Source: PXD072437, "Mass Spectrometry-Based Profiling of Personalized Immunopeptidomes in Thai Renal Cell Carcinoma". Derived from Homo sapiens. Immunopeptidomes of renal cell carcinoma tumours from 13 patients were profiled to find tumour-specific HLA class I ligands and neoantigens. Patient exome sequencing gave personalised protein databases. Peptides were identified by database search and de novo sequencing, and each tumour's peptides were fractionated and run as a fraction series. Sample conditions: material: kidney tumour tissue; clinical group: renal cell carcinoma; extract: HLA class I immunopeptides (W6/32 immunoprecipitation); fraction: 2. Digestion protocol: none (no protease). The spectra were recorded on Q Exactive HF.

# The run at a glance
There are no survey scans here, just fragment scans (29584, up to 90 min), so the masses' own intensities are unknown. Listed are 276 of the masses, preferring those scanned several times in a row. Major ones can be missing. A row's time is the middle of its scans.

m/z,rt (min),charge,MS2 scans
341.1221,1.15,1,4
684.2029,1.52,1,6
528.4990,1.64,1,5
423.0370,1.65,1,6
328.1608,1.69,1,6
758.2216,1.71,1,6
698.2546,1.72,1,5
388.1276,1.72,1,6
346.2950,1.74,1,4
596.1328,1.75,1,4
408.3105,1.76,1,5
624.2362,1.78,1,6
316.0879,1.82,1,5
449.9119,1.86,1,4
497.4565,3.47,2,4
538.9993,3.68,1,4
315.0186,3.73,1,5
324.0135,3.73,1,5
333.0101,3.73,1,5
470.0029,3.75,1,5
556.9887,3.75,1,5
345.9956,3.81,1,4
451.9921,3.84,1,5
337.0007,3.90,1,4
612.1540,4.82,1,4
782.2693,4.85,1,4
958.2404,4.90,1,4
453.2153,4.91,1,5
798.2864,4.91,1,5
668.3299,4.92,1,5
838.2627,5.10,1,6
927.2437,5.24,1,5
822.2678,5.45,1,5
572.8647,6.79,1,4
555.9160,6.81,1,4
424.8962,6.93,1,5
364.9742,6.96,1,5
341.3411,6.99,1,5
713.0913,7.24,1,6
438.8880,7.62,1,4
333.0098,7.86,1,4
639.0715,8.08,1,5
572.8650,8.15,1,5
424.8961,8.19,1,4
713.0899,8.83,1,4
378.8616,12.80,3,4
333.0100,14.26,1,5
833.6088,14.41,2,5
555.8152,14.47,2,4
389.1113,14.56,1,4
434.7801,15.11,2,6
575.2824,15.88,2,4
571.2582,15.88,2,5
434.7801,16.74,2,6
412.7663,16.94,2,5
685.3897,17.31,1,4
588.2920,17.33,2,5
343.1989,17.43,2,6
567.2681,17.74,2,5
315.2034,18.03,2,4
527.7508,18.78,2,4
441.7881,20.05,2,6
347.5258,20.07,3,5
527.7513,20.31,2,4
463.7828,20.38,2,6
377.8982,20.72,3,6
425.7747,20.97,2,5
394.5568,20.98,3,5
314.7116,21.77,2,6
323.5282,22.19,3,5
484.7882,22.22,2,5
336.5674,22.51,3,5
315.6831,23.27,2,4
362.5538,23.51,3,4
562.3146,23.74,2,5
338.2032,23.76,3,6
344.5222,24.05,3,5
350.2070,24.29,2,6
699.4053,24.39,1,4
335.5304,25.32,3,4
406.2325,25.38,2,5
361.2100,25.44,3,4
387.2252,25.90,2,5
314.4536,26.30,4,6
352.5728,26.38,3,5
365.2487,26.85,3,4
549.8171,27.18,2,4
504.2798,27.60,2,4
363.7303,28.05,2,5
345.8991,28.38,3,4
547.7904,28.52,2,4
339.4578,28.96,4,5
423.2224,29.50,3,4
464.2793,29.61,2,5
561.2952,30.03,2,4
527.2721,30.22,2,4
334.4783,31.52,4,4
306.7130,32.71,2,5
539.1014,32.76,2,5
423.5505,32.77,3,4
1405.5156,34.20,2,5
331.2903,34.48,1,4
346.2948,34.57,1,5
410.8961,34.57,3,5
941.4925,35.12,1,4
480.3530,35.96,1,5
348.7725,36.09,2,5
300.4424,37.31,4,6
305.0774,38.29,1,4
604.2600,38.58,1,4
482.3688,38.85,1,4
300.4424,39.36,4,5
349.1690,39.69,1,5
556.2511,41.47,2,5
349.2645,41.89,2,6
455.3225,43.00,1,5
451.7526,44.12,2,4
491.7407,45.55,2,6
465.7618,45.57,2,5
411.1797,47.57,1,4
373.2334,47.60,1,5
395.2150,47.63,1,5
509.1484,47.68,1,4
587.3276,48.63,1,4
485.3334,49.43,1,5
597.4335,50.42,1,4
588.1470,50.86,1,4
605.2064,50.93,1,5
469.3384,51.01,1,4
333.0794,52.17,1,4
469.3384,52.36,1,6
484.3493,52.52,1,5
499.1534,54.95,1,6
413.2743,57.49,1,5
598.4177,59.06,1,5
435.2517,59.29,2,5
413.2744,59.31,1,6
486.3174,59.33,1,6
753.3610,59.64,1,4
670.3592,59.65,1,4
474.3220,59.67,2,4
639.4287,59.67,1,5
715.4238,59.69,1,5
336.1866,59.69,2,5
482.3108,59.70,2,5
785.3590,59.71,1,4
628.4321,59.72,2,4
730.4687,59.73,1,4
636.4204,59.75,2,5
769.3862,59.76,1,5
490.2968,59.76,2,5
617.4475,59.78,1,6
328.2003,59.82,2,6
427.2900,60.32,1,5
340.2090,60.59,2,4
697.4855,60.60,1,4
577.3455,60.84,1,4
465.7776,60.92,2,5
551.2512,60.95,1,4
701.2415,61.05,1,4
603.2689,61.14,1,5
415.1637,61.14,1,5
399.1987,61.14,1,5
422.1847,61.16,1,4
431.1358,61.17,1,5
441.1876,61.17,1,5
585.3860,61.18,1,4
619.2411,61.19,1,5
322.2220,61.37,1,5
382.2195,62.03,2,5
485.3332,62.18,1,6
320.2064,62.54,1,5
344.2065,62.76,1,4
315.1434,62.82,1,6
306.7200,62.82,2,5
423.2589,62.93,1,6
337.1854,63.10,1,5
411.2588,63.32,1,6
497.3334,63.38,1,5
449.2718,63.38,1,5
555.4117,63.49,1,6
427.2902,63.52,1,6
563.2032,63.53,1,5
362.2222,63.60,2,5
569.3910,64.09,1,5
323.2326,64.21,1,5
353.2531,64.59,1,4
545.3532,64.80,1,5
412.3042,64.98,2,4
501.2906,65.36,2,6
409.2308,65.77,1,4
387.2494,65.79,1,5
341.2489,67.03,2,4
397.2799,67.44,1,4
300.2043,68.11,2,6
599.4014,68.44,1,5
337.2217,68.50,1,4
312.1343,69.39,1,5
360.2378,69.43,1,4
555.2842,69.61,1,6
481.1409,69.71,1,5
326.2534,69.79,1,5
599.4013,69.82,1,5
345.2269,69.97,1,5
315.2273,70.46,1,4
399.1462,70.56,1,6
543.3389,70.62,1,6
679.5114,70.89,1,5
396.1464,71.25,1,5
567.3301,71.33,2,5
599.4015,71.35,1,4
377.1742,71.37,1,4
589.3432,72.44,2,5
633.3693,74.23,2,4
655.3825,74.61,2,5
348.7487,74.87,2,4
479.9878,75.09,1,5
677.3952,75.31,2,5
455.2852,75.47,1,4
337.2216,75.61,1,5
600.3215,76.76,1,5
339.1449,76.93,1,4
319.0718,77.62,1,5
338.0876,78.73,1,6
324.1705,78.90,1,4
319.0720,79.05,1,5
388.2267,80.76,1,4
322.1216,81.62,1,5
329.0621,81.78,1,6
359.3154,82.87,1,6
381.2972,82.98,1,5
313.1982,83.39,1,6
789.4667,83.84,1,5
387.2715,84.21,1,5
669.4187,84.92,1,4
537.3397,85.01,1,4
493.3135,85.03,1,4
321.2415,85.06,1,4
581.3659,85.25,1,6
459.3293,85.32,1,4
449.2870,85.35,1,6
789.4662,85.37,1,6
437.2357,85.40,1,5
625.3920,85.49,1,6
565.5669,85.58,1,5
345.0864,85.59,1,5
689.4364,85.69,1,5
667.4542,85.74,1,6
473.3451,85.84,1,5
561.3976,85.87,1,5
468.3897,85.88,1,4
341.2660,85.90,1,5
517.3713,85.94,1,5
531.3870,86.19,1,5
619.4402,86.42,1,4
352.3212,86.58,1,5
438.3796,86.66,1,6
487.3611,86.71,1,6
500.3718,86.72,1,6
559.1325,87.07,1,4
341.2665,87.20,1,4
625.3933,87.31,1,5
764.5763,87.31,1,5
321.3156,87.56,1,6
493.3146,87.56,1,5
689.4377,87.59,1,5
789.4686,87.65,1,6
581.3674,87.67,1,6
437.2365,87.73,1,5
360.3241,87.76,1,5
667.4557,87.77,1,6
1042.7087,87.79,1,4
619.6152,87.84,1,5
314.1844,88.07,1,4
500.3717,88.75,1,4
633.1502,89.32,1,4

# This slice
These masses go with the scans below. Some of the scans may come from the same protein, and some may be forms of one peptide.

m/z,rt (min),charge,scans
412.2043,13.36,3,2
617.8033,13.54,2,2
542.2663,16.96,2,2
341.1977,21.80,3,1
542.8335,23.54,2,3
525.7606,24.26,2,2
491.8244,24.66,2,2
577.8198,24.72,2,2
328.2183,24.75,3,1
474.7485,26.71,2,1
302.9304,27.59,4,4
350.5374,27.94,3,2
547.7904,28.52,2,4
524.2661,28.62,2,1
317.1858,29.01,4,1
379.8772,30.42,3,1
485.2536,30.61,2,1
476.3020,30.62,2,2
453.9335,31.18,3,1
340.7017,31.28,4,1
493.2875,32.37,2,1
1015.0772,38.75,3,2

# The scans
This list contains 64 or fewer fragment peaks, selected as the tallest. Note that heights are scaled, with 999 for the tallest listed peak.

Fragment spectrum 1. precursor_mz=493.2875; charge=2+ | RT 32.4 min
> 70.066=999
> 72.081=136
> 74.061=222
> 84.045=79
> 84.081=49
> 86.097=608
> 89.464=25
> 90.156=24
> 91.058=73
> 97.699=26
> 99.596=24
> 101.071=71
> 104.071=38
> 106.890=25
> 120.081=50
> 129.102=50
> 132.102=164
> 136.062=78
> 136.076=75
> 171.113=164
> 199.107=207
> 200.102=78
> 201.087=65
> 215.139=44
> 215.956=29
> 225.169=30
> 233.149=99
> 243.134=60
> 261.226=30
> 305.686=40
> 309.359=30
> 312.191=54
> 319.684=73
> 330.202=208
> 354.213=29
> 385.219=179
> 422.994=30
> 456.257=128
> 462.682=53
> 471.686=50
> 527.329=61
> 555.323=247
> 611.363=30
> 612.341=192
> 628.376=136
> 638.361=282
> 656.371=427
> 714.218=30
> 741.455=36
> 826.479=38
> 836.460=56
Ion assignments: 70.066 is Imm-P | 72.081 is Imm-V | 74.061 is Imm-T | 86.097 is Imm-L/I | 132.102 is y1 | 171.113 is internal-AV | 199.107 is internal-TP | 215.139 is y2-18 | 233.149 is y2 | 312.191 is y3-18 | 319.684 is b6-18(2+) | 330.202 is y3 | 385.219 is b3 | 456.257 is b4 | 527.329 is a5 | 555.323 is b5 | 628.376 is a6 | 638.361 is b6-18 | 656.371 is b6 | 836.460 is b8-18
ID: RIDAVTPTL (99%)
Protein: Metal transporter CNNM2 (CNNM2, Q9H8M5)

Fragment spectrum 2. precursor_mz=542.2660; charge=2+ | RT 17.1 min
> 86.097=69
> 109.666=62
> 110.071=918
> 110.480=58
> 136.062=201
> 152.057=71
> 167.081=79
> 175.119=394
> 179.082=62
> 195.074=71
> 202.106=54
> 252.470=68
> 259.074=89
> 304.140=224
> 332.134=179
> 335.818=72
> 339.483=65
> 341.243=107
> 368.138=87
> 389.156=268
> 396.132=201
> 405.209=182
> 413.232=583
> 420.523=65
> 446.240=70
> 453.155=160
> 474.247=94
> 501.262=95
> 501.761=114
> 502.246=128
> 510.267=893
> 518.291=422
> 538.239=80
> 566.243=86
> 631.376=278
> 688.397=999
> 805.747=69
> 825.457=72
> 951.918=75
Ion assignments: 86.097 is Imm-L/I | 110.071 is Imm-H | 175.119 is y1 | 195.074 is b2-64 | 259.074 is b2 | 332.134 is b3-64 | 368.138 is a3 | 389.156 is b4-64 | 396.132 is b3 | 405.209 is y3 | 413.232 is y7(2+) | 453.155 is b4 | 501.262 is y4-17 | 510.267 is precursor-64(2+) | 518.291 is y4 | 566.243 is b5 | 631.376 is y5 | 688.397 is y6 | 825.457 is y7
ID: [-17.0265]-QM[+15.9949]HGLLTER (99%)
Protein: [Pyruvate dehydrogenase [acetyl-transferring]]-phosphatase 1, mitochondrial (PDP1, Q9P0J1)

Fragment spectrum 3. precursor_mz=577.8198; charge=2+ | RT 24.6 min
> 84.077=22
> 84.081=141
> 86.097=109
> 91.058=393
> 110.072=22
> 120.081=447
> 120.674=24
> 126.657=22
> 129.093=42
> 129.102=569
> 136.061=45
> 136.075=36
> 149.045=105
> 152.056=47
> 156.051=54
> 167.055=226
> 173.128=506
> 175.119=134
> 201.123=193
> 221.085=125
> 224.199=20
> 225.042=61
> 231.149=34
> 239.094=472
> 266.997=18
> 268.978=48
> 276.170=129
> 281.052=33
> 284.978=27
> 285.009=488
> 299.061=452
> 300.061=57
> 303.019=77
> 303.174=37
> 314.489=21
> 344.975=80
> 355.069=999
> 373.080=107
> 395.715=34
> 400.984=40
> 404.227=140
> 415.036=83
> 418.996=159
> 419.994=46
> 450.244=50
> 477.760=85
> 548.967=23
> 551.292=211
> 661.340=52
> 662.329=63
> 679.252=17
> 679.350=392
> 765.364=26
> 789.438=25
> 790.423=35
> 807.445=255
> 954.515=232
Ion assignments: 84.081 is Imm-K-17 | 86.097 is Imm-L/I | 120.081 is Imm-F | 173.128 is a2 | 175.119 is y1 | 201.123 is b2 | 303.174 is y2 | 395.715 is y6-17(2+) | 404.227 is y6(2+) | 450.244 is y3 | 477.760 is y7(2+) | 551.292 is y4 | 661.340 is y5-18 | 662.329 is y5-17 | 679.350 is y5 | 789.438 is y6-18 | 790.423 is y6-17 | 807.445 is y6 | 954.515 is y7
ID: SLFKQTFQR (99%)
Protein: Protein transport protein Sec23B (SEC23B, Q15437) (or a close relative)

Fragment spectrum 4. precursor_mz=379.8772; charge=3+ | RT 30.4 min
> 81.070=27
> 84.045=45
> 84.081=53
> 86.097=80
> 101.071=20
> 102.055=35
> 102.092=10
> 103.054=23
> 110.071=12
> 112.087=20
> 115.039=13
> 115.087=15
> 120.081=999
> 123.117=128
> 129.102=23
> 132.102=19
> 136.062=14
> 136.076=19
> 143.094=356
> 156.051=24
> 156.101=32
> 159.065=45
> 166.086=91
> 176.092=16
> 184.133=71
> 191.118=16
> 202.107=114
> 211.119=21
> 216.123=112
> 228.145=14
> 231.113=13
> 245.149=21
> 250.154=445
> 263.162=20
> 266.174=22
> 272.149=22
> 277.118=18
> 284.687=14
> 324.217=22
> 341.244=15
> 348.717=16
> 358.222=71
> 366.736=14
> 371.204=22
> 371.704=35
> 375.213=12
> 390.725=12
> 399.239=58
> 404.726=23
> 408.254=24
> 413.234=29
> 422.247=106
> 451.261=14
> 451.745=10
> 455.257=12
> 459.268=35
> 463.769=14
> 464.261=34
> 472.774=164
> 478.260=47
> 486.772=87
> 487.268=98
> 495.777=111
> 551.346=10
Ion assignments: 84.045 is Imm-E-18 | 86.097 is Imm-L/I | 101.071 is Imm-Q | 102.055 is Imm-E | 112.087 is Imm-R-17 | 120.081 is Imm-F | 166.086 is y1 | 191.118 is a2 | 228.145 is internal-AR | 277.118 is y2-18 | 358.222 is b6(2+) | 375.213 is b3 | 422.247 is b7(2+) | 451.745 is y7-17(2+) | 478.260 is b8-17(2+) | 486.772 is b8(2+) | 487.268 is y8-17(2+) | 495.777 is y8(2+)
ID: FARALRQEF (98%)
Protein: Mitochondrial import inner membrane translocase subunit TIM16 (PAM16, Q9Y3D7)

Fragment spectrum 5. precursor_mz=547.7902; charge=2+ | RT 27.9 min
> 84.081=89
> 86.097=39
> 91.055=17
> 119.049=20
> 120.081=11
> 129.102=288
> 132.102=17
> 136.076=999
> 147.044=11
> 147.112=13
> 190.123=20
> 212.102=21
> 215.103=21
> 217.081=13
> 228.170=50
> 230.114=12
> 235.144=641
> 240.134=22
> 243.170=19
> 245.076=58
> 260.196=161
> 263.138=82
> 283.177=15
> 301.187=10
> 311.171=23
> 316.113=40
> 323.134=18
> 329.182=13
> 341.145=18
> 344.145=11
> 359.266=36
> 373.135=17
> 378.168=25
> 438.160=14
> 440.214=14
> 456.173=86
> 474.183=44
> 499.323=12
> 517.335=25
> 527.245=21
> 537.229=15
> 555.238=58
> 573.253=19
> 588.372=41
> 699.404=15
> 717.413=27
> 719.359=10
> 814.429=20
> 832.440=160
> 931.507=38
Ion assignments: 84.081 is Imm-K-17 | 86.097 is Imm-L/I | 132.102 is y1 | 136.076 is Imm-Y | 212.102 is internal-AGT-18 | 215.103 is internal-VD | 217.081 is internal-DE-28 | 228.170 is internal-VK | 230.114 is internal-AGT | 235.144 is a2 | 243.170 is y2-17 | 245.076 is internal-DE | 260.196 is y2 | 263.138 is b2 | 316.113 is internal-DEA | 329.182 is internal-AGTV | 344.145 is internal-VDE | 359.266 is y3 | 373.135 is internal-DEAG | 378.168 is b3 | 499.323 is y5-18 | 517.335 is y5 | 588.372 is y6 | 699.404 is y7-18 | 717.413 is y7 | 814.429 is y8-18 | 832.440 is y8 | 931.507 is y9
ID: YVDEAGTVKL (99%)
Protein: Superkiller complex protein 2 (SKIC2, Q15477)

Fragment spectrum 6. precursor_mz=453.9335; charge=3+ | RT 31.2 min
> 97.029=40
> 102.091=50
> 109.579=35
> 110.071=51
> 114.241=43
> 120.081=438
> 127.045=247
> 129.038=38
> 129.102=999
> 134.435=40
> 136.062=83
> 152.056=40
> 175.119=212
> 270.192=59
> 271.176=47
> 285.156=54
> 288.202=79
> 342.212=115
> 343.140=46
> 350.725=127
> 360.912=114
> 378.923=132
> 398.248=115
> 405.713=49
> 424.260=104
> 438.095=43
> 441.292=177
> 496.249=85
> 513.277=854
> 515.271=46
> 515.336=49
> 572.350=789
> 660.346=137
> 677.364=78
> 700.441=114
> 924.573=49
Ion assignments: 120.081 is Imm-F | 175.119 is y1 | 270.192 is b2 | 271.176 is y2-17 | 285.156 is internal-GNI | 288.202 is y2 | 342.212 is y6-17(2+) | 350.725 is y6(2+) | 398.248 is b3 | 424.260 is y7(2+) | 496.249 is b4-17 | 513.277 is b4 | 572.350 is y5 | 660.346 is b5 | 700.441 is y6
ID: RLQDFKGNILR (99%)
Protein: DNA damage-binding protein 2 (DDB2, Q92466)

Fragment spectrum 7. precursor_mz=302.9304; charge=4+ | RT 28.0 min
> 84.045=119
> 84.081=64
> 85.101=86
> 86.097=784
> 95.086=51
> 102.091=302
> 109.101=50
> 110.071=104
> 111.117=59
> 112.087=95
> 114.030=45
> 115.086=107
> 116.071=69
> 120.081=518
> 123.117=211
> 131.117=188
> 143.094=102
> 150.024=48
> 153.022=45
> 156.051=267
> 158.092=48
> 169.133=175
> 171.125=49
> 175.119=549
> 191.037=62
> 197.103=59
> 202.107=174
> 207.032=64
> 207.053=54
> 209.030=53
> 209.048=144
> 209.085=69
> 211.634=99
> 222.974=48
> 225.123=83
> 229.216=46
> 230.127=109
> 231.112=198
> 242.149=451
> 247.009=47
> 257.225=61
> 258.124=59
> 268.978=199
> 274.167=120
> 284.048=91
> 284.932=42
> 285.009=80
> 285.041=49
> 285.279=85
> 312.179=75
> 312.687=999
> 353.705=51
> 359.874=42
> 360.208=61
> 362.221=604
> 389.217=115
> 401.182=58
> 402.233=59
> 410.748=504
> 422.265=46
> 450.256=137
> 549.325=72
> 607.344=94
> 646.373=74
Ion assignments: 84.045 is Imm-Q-17 | 86.097 is Imm-L/I | 110.071 is Imm-H | 112.087 is Imm-R-17 | 120.081 is Imm-F | 158.092 is y1-17 | 175.119 is y1 | 225.123 is b2-17 | 242.149 is b2 | 274.167 is y7(3+) | 312.179 is y2 | 312.687 is y5(2+) | 353.705 is y6-17(2+) | 362.221 is y6(2+) | 389.217 is b3 | 402.233 is y7-17(2+) | 410.748 is y7(2+) | 450.256 is internal-GRVH | 607.344 is y5-17 | 646.373 is internal-PVGRVH
ID: LQFPVGRVHR (99%)
Protein: Histone H2A type 1-B/E (H2AC4, P04908) (or a close relative)

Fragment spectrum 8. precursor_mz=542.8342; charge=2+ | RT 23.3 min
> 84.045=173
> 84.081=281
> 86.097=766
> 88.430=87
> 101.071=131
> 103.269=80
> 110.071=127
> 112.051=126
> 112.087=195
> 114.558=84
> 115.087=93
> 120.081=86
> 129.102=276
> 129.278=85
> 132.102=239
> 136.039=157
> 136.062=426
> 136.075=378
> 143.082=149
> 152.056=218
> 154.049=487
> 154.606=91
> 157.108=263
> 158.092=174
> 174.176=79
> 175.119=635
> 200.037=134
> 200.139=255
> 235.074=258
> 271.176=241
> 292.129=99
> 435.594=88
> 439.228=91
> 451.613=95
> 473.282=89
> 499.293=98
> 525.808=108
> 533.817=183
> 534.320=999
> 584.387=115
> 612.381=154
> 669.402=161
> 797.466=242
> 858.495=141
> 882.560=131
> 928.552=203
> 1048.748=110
Ion assignments: 84.045 is Imm-Q-17 | 86.097 is Imm-L/I | 101.071 is Imm-Q | 112.087 is Imm-R-17 | 157.108 is y1-18 | 158.092 is y1-17 | 175.119 is y1 | 271.176 is y2-17 | 473.282 is y4 | 499.293 is b4 | 534.320 is precursor-17(2+) | 584.387 is a5 | 612.381 is b5 | 669.402 is b6 | 797.466 is b7 | 928.552 is y8
ID: RTQLLGQLR (99%)
Protein: 3'-5' RNA helicase YTHDC2 (YTHDC2, Q9H6S0)

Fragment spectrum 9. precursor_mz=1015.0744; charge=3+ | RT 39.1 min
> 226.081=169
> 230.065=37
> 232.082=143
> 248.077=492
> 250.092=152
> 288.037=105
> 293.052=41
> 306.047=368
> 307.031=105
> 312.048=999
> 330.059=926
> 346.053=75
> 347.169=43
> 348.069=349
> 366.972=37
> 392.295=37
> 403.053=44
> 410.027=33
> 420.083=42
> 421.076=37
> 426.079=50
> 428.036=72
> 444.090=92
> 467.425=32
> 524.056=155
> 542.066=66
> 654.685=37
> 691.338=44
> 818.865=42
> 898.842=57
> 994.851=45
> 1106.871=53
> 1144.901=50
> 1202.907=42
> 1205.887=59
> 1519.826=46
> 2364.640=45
Ion assignments: no assignments
ID: none found

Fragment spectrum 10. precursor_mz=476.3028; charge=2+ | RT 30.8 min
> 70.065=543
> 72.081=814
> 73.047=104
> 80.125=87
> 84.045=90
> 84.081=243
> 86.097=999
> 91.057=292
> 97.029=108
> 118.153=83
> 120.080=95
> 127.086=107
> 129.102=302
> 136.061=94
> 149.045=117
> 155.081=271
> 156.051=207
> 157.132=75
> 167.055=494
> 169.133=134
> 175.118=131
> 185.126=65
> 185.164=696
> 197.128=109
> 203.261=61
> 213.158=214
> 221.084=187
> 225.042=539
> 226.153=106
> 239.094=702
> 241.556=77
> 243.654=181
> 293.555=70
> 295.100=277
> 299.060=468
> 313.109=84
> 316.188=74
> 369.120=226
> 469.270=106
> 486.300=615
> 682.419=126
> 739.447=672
Ion assignments: 70.065 is Imm-P | 72.081 is Imm-V | 86.097 is Imm-L/I | 127.086 is internal-GP-28 | 155.081 is internal-GP | 169.133 is internal-PV-28 | 175.118 is y1 | 185.164 is a2 | 197.128 is internal-PV | 213.158 is b2 | 243.654 is y4(2+) | 469.270 is y4-17 | 486.300 is y4 | 682.419 is y6 | 739.447 is y7
ID: VLGPVPLTR (98%)
Protein: LysM and putative peptidoglycan-binding domain-containing protein 1 (LYSMD1, Q96S90)

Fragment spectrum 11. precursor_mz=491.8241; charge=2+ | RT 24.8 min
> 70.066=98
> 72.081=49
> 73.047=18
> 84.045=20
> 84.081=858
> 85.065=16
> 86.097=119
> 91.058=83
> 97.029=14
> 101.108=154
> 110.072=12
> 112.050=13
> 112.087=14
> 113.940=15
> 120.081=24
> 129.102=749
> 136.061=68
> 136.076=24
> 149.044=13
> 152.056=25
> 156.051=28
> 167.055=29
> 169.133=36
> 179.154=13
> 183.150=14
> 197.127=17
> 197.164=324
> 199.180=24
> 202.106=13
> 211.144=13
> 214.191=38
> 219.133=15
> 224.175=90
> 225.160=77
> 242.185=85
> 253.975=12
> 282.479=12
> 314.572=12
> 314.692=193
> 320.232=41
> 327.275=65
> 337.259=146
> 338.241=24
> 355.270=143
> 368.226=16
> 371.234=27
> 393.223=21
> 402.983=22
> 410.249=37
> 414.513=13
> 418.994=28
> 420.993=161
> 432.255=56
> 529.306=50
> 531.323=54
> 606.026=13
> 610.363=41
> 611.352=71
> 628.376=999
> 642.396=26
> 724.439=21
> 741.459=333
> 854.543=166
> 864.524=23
Ion assignments: 70.066 is Imm-P | 72.081 is Imm-V | 84.081 is Imm-K-17 | 86.097 is Imm-L/I | 101.108 is a1 | 112.087 is Imm-R-17 | 169.133 is internal-PV-28 | 183.150 is internal-LP-28 | 197.127 is internal-PV | 211.144 is internal-LP | 214.191 is a2 | 219.133 is y2 | 224.175 is b2-18 | 225.160 is b2-17 | 242.185 is b2 | 314.692 is y6(2+) | 327.275 is a3 | 337.259 is b3-18 | 338.241 is b3-17 | 355.270 is b3 | 371.234 is y7(2+) | 410.249 is internal-PVGR | 432.255 is y4 | 531.323 is y5 | 610.363 is y6-18 | 611.352 is y6-17 | 628.376 is y6 | 724.439 is y7-17 | 741.459 is y7 | 854.543 is y8
ID: KLLPVGRTV (99%)
Protein: Complement C3 (C3, P01024)

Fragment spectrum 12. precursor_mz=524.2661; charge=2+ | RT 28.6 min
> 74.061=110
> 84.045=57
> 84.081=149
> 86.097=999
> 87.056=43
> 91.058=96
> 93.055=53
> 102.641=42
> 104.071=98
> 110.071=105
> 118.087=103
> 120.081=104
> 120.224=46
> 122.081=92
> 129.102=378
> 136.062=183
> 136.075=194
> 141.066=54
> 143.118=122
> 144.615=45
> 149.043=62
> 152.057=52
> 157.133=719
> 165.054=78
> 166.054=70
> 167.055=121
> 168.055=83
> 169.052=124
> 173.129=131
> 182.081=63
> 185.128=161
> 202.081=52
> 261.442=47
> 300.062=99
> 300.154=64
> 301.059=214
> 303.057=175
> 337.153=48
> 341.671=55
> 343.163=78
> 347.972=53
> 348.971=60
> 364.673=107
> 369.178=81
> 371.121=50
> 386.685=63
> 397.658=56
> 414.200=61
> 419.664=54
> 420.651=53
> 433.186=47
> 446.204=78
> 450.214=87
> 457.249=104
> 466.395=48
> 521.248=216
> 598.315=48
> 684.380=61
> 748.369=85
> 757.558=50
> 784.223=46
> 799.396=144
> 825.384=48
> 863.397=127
Ion assignments: 84.045 is Imm-Q-17 | 86.097 is Imm-L/I | 87.056 is Imm-N | 157.133 is a2 | 166.054 is y1 | 185.128 is b2 | 300.154 is b3 | 414.200 is b4 | 433.186 is y3-17 | 450.214 is y3 | 457.249 is y4-64 | 521.248 is y4 | 598.315 is b6 | 684.380 is y6-64 | 748.369 is y6 | 863.397 is y7
ID: ALDNLARQM[+15.9949] (99%)
Protein: Apolipoprotein L1 (APOL1, O14791)

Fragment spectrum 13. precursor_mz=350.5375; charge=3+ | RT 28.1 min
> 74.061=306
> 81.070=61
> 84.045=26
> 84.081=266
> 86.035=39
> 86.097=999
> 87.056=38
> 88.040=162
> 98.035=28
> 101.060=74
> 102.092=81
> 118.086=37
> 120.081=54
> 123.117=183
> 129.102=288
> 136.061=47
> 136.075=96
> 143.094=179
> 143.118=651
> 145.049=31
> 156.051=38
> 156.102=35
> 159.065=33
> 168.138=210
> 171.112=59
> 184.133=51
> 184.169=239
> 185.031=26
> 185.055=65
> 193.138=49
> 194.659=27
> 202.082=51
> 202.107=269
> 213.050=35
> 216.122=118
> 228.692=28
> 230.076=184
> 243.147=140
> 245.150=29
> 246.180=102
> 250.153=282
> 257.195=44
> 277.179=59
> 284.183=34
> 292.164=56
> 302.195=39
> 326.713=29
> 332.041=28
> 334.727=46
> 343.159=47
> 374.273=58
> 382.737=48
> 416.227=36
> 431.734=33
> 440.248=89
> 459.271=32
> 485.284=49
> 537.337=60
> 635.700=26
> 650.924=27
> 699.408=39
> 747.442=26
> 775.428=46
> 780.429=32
Ion assignments: 84.081 is Imm-K-17 | 86.097 is Imm-L/I | 87.056 is Imm-N | 88.040 is Imm-D | 118.086 is y1 | 136.075 is Imm-Y | 143.118 is a2 | 171.112 is b2 | 246.180 is y2 | 343.159 is internal-LDN | 374.273 is y3 | 382.737 is y6(2+) | 431.734 is y7-17(2+) | 440.248 is y7(2+) | 537.337 is y4 | 747.442 is y6-17
ID: GLDNLYKKV (95%)
Protein: Exocyst complex component 1 (EXOC1, Q9NV70)

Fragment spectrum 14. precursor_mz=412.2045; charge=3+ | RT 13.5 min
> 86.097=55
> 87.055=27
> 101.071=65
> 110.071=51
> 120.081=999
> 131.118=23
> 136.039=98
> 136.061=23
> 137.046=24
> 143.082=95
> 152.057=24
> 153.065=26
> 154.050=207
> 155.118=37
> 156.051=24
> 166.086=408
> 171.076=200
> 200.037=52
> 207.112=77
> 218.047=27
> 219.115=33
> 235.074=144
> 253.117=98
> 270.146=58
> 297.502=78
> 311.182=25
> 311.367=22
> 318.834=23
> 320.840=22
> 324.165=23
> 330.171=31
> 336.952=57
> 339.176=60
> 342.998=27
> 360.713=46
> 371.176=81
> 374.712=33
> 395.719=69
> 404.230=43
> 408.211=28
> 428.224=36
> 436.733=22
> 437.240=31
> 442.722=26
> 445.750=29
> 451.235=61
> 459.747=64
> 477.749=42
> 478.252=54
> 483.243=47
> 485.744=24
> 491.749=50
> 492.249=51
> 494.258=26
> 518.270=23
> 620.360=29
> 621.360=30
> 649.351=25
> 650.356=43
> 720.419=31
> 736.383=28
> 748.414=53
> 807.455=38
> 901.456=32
Ion assignments: 86.097 is Imm-L/I | 87.055 is Imm-N | 101.071 is Imm-Q | 110.071 is Imm-H | 120.081 is Imm-F | 166.086 is y1 | 171.076 is b2-64 | 235.074 is b2 | 253.117 is y2 | 270.146 is b3-64 | 371.176 is b6(2+) | 408.211 is internal-NHR | 442.722 is y7-17(2+) | 451.235 is y7(2+) | 491.749 is b8(2+) | 492.249 is y8-17(2+) | 494.258 is y4 | 650.356 is y5 | 901.456 is y7
ID: SM[+15.9949]VNHRLQSF (99%)
Protein: Integrin alpha-3 (ITGA3, P26006)

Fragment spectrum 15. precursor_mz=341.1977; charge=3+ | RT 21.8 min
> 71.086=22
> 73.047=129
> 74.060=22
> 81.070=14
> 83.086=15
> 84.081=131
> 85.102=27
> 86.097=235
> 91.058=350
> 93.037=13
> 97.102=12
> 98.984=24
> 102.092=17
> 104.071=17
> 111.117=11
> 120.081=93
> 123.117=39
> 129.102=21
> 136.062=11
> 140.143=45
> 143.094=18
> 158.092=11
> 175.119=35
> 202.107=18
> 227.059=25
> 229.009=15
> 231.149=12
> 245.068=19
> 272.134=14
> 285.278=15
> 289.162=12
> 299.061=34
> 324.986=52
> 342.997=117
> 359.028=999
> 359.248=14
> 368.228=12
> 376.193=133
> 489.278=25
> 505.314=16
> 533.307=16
Ion assignments: 84.081 is Imm-K-17 | 86.097 is Imm-L/I | 120.081 is Imm-F | 158.092 is y1-17 | 175.119 is y1 | 272.134 is y2-17 | 289.162 is y2 | 368.228 is b4-18 | 376.193 is y3 | 489.278 is y4 | 505.314 is a5 | 533.307 is b5
ID: KIGSFLSNR (99%)
Protein: Centrosomal protein 43 (CEP43, O95684)

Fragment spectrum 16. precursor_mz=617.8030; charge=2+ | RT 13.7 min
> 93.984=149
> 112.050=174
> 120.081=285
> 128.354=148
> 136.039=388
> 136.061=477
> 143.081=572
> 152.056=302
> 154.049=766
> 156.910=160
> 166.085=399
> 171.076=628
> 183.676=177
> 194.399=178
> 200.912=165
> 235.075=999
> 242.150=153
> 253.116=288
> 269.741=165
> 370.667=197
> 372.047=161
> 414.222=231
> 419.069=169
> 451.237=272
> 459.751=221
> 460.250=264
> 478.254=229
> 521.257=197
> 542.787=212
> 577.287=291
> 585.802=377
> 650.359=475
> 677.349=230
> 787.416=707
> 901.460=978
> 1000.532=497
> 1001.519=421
The same neutral mass as scan 14, in a different charge state and at about the same time. Recurring here: that scan's b2, y1, y2, y5, y7 and y7(2+).
Ion assignments: 120.081 is Imm-F | 166.085 is y1 | 171.076 is b2-64 | 235.075 is b2 | 253.116 is y2 | 451.237 is y7(2+) | 585.802 is precursor-64(2+) | 650.359 is y5 | 677.349 is b6-64 | 787.416 is y6 | 901.460 is y7 | 1000.532 is y8
ID: SM[+15.9949]VNHRLQSF (99%)
Protein: Integrin alpha-3 (ITGA3, P26006)

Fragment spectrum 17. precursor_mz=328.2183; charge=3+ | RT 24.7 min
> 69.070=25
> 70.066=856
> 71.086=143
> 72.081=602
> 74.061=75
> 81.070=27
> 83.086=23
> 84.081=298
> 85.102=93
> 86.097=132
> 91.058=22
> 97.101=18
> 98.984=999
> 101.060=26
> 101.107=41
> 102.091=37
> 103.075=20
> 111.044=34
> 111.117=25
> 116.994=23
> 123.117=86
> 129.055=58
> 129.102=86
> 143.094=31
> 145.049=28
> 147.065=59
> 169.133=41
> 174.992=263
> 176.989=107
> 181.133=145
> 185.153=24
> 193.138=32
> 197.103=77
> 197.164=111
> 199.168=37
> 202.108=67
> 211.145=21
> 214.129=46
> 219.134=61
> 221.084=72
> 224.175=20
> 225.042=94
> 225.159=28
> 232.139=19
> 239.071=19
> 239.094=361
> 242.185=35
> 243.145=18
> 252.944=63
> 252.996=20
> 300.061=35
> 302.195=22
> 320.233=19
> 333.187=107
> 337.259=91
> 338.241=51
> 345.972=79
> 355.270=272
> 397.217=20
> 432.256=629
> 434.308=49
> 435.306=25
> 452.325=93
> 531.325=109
Same neutral mass as scan 11, in a different charge state and at about the same time. Shared peaks include that scan's b2, b3, y2, y4 and y5.
Ion assignments: 70.066 is Imm-P | 72.081 is Imm-V | 74.061 is Imm-T | 84.081 is Imm-K-17 | 86.097 is Imm-L/I | 101.107 is a1 | 169.133 is b3-18(2+) | 211.145 is internal-LP | 214.129 is internal-GR | 219.134 is y2 | 224.175 is b2-18 | 225.159 is b2-17 | 242.185 is b2 | 337.259 is b3-18 | 338.241 is b3-17 | 355.270 is b3 | 432.256 is y4 | 434.308 is b4-18 | 452.325 is b4 | 531.325 is y5
ID: KLLPVGRTV (99%)
Protein: Complement C3 (C3, P01024)

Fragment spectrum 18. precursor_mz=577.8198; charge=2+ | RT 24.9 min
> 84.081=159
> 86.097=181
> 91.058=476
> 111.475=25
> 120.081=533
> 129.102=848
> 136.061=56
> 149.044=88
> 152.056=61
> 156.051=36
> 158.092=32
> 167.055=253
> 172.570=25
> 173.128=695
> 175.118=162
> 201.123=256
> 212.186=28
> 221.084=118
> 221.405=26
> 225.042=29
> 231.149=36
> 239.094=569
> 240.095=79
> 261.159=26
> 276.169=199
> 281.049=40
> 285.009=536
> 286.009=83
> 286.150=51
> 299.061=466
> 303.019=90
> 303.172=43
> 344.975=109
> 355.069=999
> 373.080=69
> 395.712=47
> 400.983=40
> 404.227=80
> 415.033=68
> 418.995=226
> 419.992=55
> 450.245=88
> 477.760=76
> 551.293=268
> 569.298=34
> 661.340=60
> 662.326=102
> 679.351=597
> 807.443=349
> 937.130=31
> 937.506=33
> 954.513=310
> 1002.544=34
Same precursor as scan 3 and at about the same time. Shared peaks include scan 3's y1, y3, y4, y5, y6, y6(2+), y7 and y7(2+).
Ion assignments: 84.081 is Imm-K-17 | 86.097 is Imm-L/I | 120.081 is Imm-F | 158.092 is y1-17 | 173.128 is a2 | 175.118 is y1 | 201.123 is b2 | 261.159 is internal-LF | 276.169 is internal-FK | 286.150 is y2-17 | 395.712 is y6-17(2+) | 404.227 is y6(2+) | 450.245 is y3 | 477.760 is y7(2+) | 551.293 is y4 | 661.340 is y5-18 | 662.326 is y5-17 | 679.351 is y5 | 807.443 is y6 | 954.513 is y7
ID: SLFKQTFQR (99%)
Protein: Protein transport protein Sec23B (SEC23B, Q15437) (or a close relative)

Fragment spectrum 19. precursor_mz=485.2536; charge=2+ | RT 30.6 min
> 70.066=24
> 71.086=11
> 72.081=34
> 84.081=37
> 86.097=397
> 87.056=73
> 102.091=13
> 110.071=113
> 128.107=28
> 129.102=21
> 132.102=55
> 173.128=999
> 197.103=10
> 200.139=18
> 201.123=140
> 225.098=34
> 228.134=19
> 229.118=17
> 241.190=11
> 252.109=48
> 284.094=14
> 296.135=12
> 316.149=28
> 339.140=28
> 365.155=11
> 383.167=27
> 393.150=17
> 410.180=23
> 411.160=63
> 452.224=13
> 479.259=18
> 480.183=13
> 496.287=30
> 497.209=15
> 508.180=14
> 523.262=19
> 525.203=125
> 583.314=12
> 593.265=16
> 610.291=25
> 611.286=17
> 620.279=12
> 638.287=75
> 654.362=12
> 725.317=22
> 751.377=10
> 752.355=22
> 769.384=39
Ion assignments: 86.097 is Imm-L/I | 87.056 is Imm-N | 110.071 is Imm-H | 132.102 is y1 | 173.128 is a2 | 197.103 is internal-SH-28 | 200.139 is internal-NL-28 | 201.123 is b2 | 225.098 is internal-SH | 228.134 is internal-NL | 229.118 is internal-LD | 252.109 is internal-HN | 296.135 is internal-ASH | 316.149 is b3 | 339.140 is internal-SHN | 410.180 is internal-ASHN | 411.160 is internal-DASH | 452.224 is internal-SHNL | 479.259 is y4-17 | 496.287 is y4 | 583.314 is y5 | 593.265 is b6-18 | 611.286 is b6 | 654.362 is y6 | 725.317 is b7 | 751.377 is y7-18 | 752.355 is y7-17 | 769.384 is y7
ID: SLDASHNLL (99%)
Protein: Leucine-rich repeat neuronal protein 4 (LRRN4, Q8WUT4)

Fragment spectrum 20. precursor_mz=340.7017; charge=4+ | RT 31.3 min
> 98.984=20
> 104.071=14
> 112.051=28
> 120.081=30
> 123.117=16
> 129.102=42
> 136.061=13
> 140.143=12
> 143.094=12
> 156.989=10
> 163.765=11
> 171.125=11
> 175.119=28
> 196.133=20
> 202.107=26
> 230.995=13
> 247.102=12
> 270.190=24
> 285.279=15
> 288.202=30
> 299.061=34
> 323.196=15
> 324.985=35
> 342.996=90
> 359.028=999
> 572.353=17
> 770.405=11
The same neutral mass as scan 6, at another charge and at about the same time. Recurring here: scan 6's b2, y1, y2 and y5.
Ion assignments: 120.081 is Imm-F | 175.119 is y1 | 270.190 is b2 | 288.202 is y2 | 572.353 is y5
ID: RLQDFKGNILR (90%)
Protein: DNA damage-binding protein 2 (DDB2, Q92466)

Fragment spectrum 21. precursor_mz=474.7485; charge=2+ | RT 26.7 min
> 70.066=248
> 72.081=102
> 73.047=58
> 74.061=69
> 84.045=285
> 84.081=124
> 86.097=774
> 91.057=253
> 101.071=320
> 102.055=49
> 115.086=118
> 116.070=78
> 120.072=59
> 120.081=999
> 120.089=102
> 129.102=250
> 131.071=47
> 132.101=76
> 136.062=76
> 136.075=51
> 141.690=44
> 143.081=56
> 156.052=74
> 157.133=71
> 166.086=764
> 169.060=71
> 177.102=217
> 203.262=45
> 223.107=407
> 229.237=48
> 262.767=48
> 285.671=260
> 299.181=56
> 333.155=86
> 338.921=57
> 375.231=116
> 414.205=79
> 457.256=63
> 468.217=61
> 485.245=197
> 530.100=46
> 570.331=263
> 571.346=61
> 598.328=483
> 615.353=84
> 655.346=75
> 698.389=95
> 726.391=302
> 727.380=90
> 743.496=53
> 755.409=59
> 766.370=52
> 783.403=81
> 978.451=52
Ion assignments: 84.045 is Imm-Q-17 | 86.097 is Imm-L/I | 101.071 is Imm-Q | 115.086 is a2 | 120.081 is Imm-F | 143.081 is b2 | 166.086 is y1 | 223.107 is y2 | 299.181 is b3 | 333.155 is y3-18 | 414.205 is b4 | 468.217 is b5-17 | 485.245 is b5 | 570.331 is a6 | 598.328 is b6 | 698.389 is a7 | 726.391 is b7 | 755.409 is a8 | 783.403 is b8
ID: AARDALQGF (99%)
Protein: U1 small nuclear ribonucleoprotein A (SNRPA, P09012) (or a close relative)

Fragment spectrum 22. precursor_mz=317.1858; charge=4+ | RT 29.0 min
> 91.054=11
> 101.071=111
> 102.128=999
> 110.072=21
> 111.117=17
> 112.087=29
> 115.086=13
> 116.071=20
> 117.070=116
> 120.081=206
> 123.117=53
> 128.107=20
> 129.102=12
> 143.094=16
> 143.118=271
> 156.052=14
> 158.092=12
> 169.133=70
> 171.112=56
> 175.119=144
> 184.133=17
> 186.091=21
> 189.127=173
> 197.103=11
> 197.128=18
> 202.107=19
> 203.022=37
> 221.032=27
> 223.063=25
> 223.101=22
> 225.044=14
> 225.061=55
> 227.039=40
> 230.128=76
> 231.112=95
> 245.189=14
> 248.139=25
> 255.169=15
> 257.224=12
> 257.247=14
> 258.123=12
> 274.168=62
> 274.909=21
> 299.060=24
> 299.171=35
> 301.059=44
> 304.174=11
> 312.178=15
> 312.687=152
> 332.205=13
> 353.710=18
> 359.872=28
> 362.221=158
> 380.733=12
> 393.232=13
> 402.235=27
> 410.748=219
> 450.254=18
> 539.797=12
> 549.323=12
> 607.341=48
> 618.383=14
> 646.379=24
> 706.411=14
Relative to scan 7, this peptide measures about 57.02 Da heavier. The peaks in common include that scan's y1, y2, y5(2+), y6(2+), y7(2+) and y7(3+). Shifted by that mass: scan 7's b2 to 299.171 (b3 here).
Ion assignments: 101.071 is Imm-Q | 110.072 is Imm-H | 112.087 is Imm-R-17 | 120.081 is Imm-F | 143.118 is a2 | 158.092 is y1-17 | 171.112 is b2 | 175.119 is y1 | 274.168 is y7(3+) | 299.171 is b3 | 304.174 is y5-17(2+) | 312.178 is y2 | 312.687 is y5(2+) | 353.710 is y6-17(2+) | 362.221 is y6(2+) | 393.232 is y3-18 | 402.235 is y7-17(2+) | 410.748 is y7(2+) | 450.254 is internal-GRVH | 539.797 is y9-17(2+) | 607.341 is y5-17 | 646.379 is internal-PVGRVH | 706.411 is y6-17
ID: GLQFPVGRVHR (99%)
Protein: Histone H2A type 1-B/E (H2AC4, P04908) (or a close relative)

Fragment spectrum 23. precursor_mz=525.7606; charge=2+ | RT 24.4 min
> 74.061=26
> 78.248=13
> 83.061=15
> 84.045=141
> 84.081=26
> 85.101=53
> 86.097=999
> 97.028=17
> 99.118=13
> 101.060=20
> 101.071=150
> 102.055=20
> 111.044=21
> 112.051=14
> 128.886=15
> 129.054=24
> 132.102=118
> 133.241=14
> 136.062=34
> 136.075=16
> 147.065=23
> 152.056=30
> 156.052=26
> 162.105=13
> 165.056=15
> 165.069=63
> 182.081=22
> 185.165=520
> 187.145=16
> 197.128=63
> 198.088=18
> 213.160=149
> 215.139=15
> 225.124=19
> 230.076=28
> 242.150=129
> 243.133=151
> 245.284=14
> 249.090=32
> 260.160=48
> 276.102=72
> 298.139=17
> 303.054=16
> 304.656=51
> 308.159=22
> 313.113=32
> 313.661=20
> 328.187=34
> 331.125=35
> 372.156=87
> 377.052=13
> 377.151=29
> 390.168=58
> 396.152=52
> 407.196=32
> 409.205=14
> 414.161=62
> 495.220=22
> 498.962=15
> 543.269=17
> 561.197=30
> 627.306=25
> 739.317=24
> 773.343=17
Ion assignments: 74.061 is Imm-T | 84.045 is Imm-Q-17 | 86.097 is Imm-L/I | 101.071 is Imm-Q | 132.102 is y1 | 185.165 is a2 | 213.160 is b2 | 230.076 is internal-DN | 242.150 is y2-18 | 243.133 is y2-17 | 249.090 is internal-TM[+15.9949] | 260.160 is y2 | 276.102 is internal-M[+15.9949]Q | 313.113 is internal-DNT-18 | 328.187 is b3 | 331.125 is internal-DNT | 377.151 is internal-TM[+15.9949]Q | 390.168 is y3-17 | 407.196 is y3 | 773.343 is b7-18
ID: IVDNTTM[+15.9949]QL (99%)
Protein: Isocitrate dehydrogenase [NAD] subunit gamma, mitochondrial (IDH3G, P51553)

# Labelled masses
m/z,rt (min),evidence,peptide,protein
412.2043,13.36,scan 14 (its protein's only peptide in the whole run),SM[+15.9949]VNHRLQSF,ITGA3 (rests on one peptide)
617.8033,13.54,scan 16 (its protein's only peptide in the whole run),SM[+15.9949]VNHRLQSF,ITGA3 (rests on one peptide)
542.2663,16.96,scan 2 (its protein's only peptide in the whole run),[-17.0265]-QM[+15.9949]HGLLTER,PDP1 (rests on one peptide)
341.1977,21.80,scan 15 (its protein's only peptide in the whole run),KIGSFLSNR,CEP43 (rests on one peptide)
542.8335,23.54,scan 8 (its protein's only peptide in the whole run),RTQLLGQLR,YTHDC2 (rests on one peptide)
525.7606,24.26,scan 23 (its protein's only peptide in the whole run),IVDNTTM[+15.9949]QL,IDH3G (rests on one peptide)
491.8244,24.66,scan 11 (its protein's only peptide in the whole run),KLLPVGRTV,C3 (rests on one peptide)
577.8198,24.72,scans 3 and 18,SLFKQTFQR,SEC23B (or a close relative)
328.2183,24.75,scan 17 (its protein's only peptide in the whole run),KLLPVGRTV,C3 (rests on one peptide)
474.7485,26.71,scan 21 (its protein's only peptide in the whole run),AARDALQGF,SNRPA (or a close relative) (rests on one peptide)
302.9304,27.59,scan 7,LQFPVGRVHR,H2AC4 (or a close relative)
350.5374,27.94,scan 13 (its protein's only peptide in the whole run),GLDNLYKKV,EXOC1 (rests on one peptide)
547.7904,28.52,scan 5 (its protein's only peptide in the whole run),YVDEAGTVKL,SKIC2 (rests on one peptide)
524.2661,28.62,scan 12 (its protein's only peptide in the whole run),ALDNLARQM[+15.9949],APOL1 (rests on one peptide)
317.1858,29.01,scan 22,GLQFPVGRVHR,H2AC4 (or a close relative)
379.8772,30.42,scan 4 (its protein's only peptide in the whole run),FARALRQEF,PAM16 (rests on one peptide)
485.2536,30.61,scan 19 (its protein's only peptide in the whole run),SLDASHNLL,LRRN4 (rests on one peptide)
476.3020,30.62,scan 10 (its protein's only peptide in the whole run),VLGPVPLTR,LYSMD1 (rests on one peptide)
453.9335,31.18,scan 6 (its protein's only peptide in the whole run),RLQDFKGNILR,DDB2 (rests on one peptide)
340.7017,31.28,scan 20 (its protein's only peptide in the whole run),RLQDFKGNILR,DDB2 (rests on one peptide)
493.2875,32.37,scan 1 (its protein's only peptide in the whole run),RIDAVTPTL,CNNM2 (rests on one peptide)
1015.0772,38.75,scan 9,unlabelled,-

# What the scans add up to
- Scans 7 and 22: 2 peptides of Histone H2A type 1-B/E (H2AC4, P04908). These scans cover residues 23-33 of its 130 residues. Each could also come from a close relative.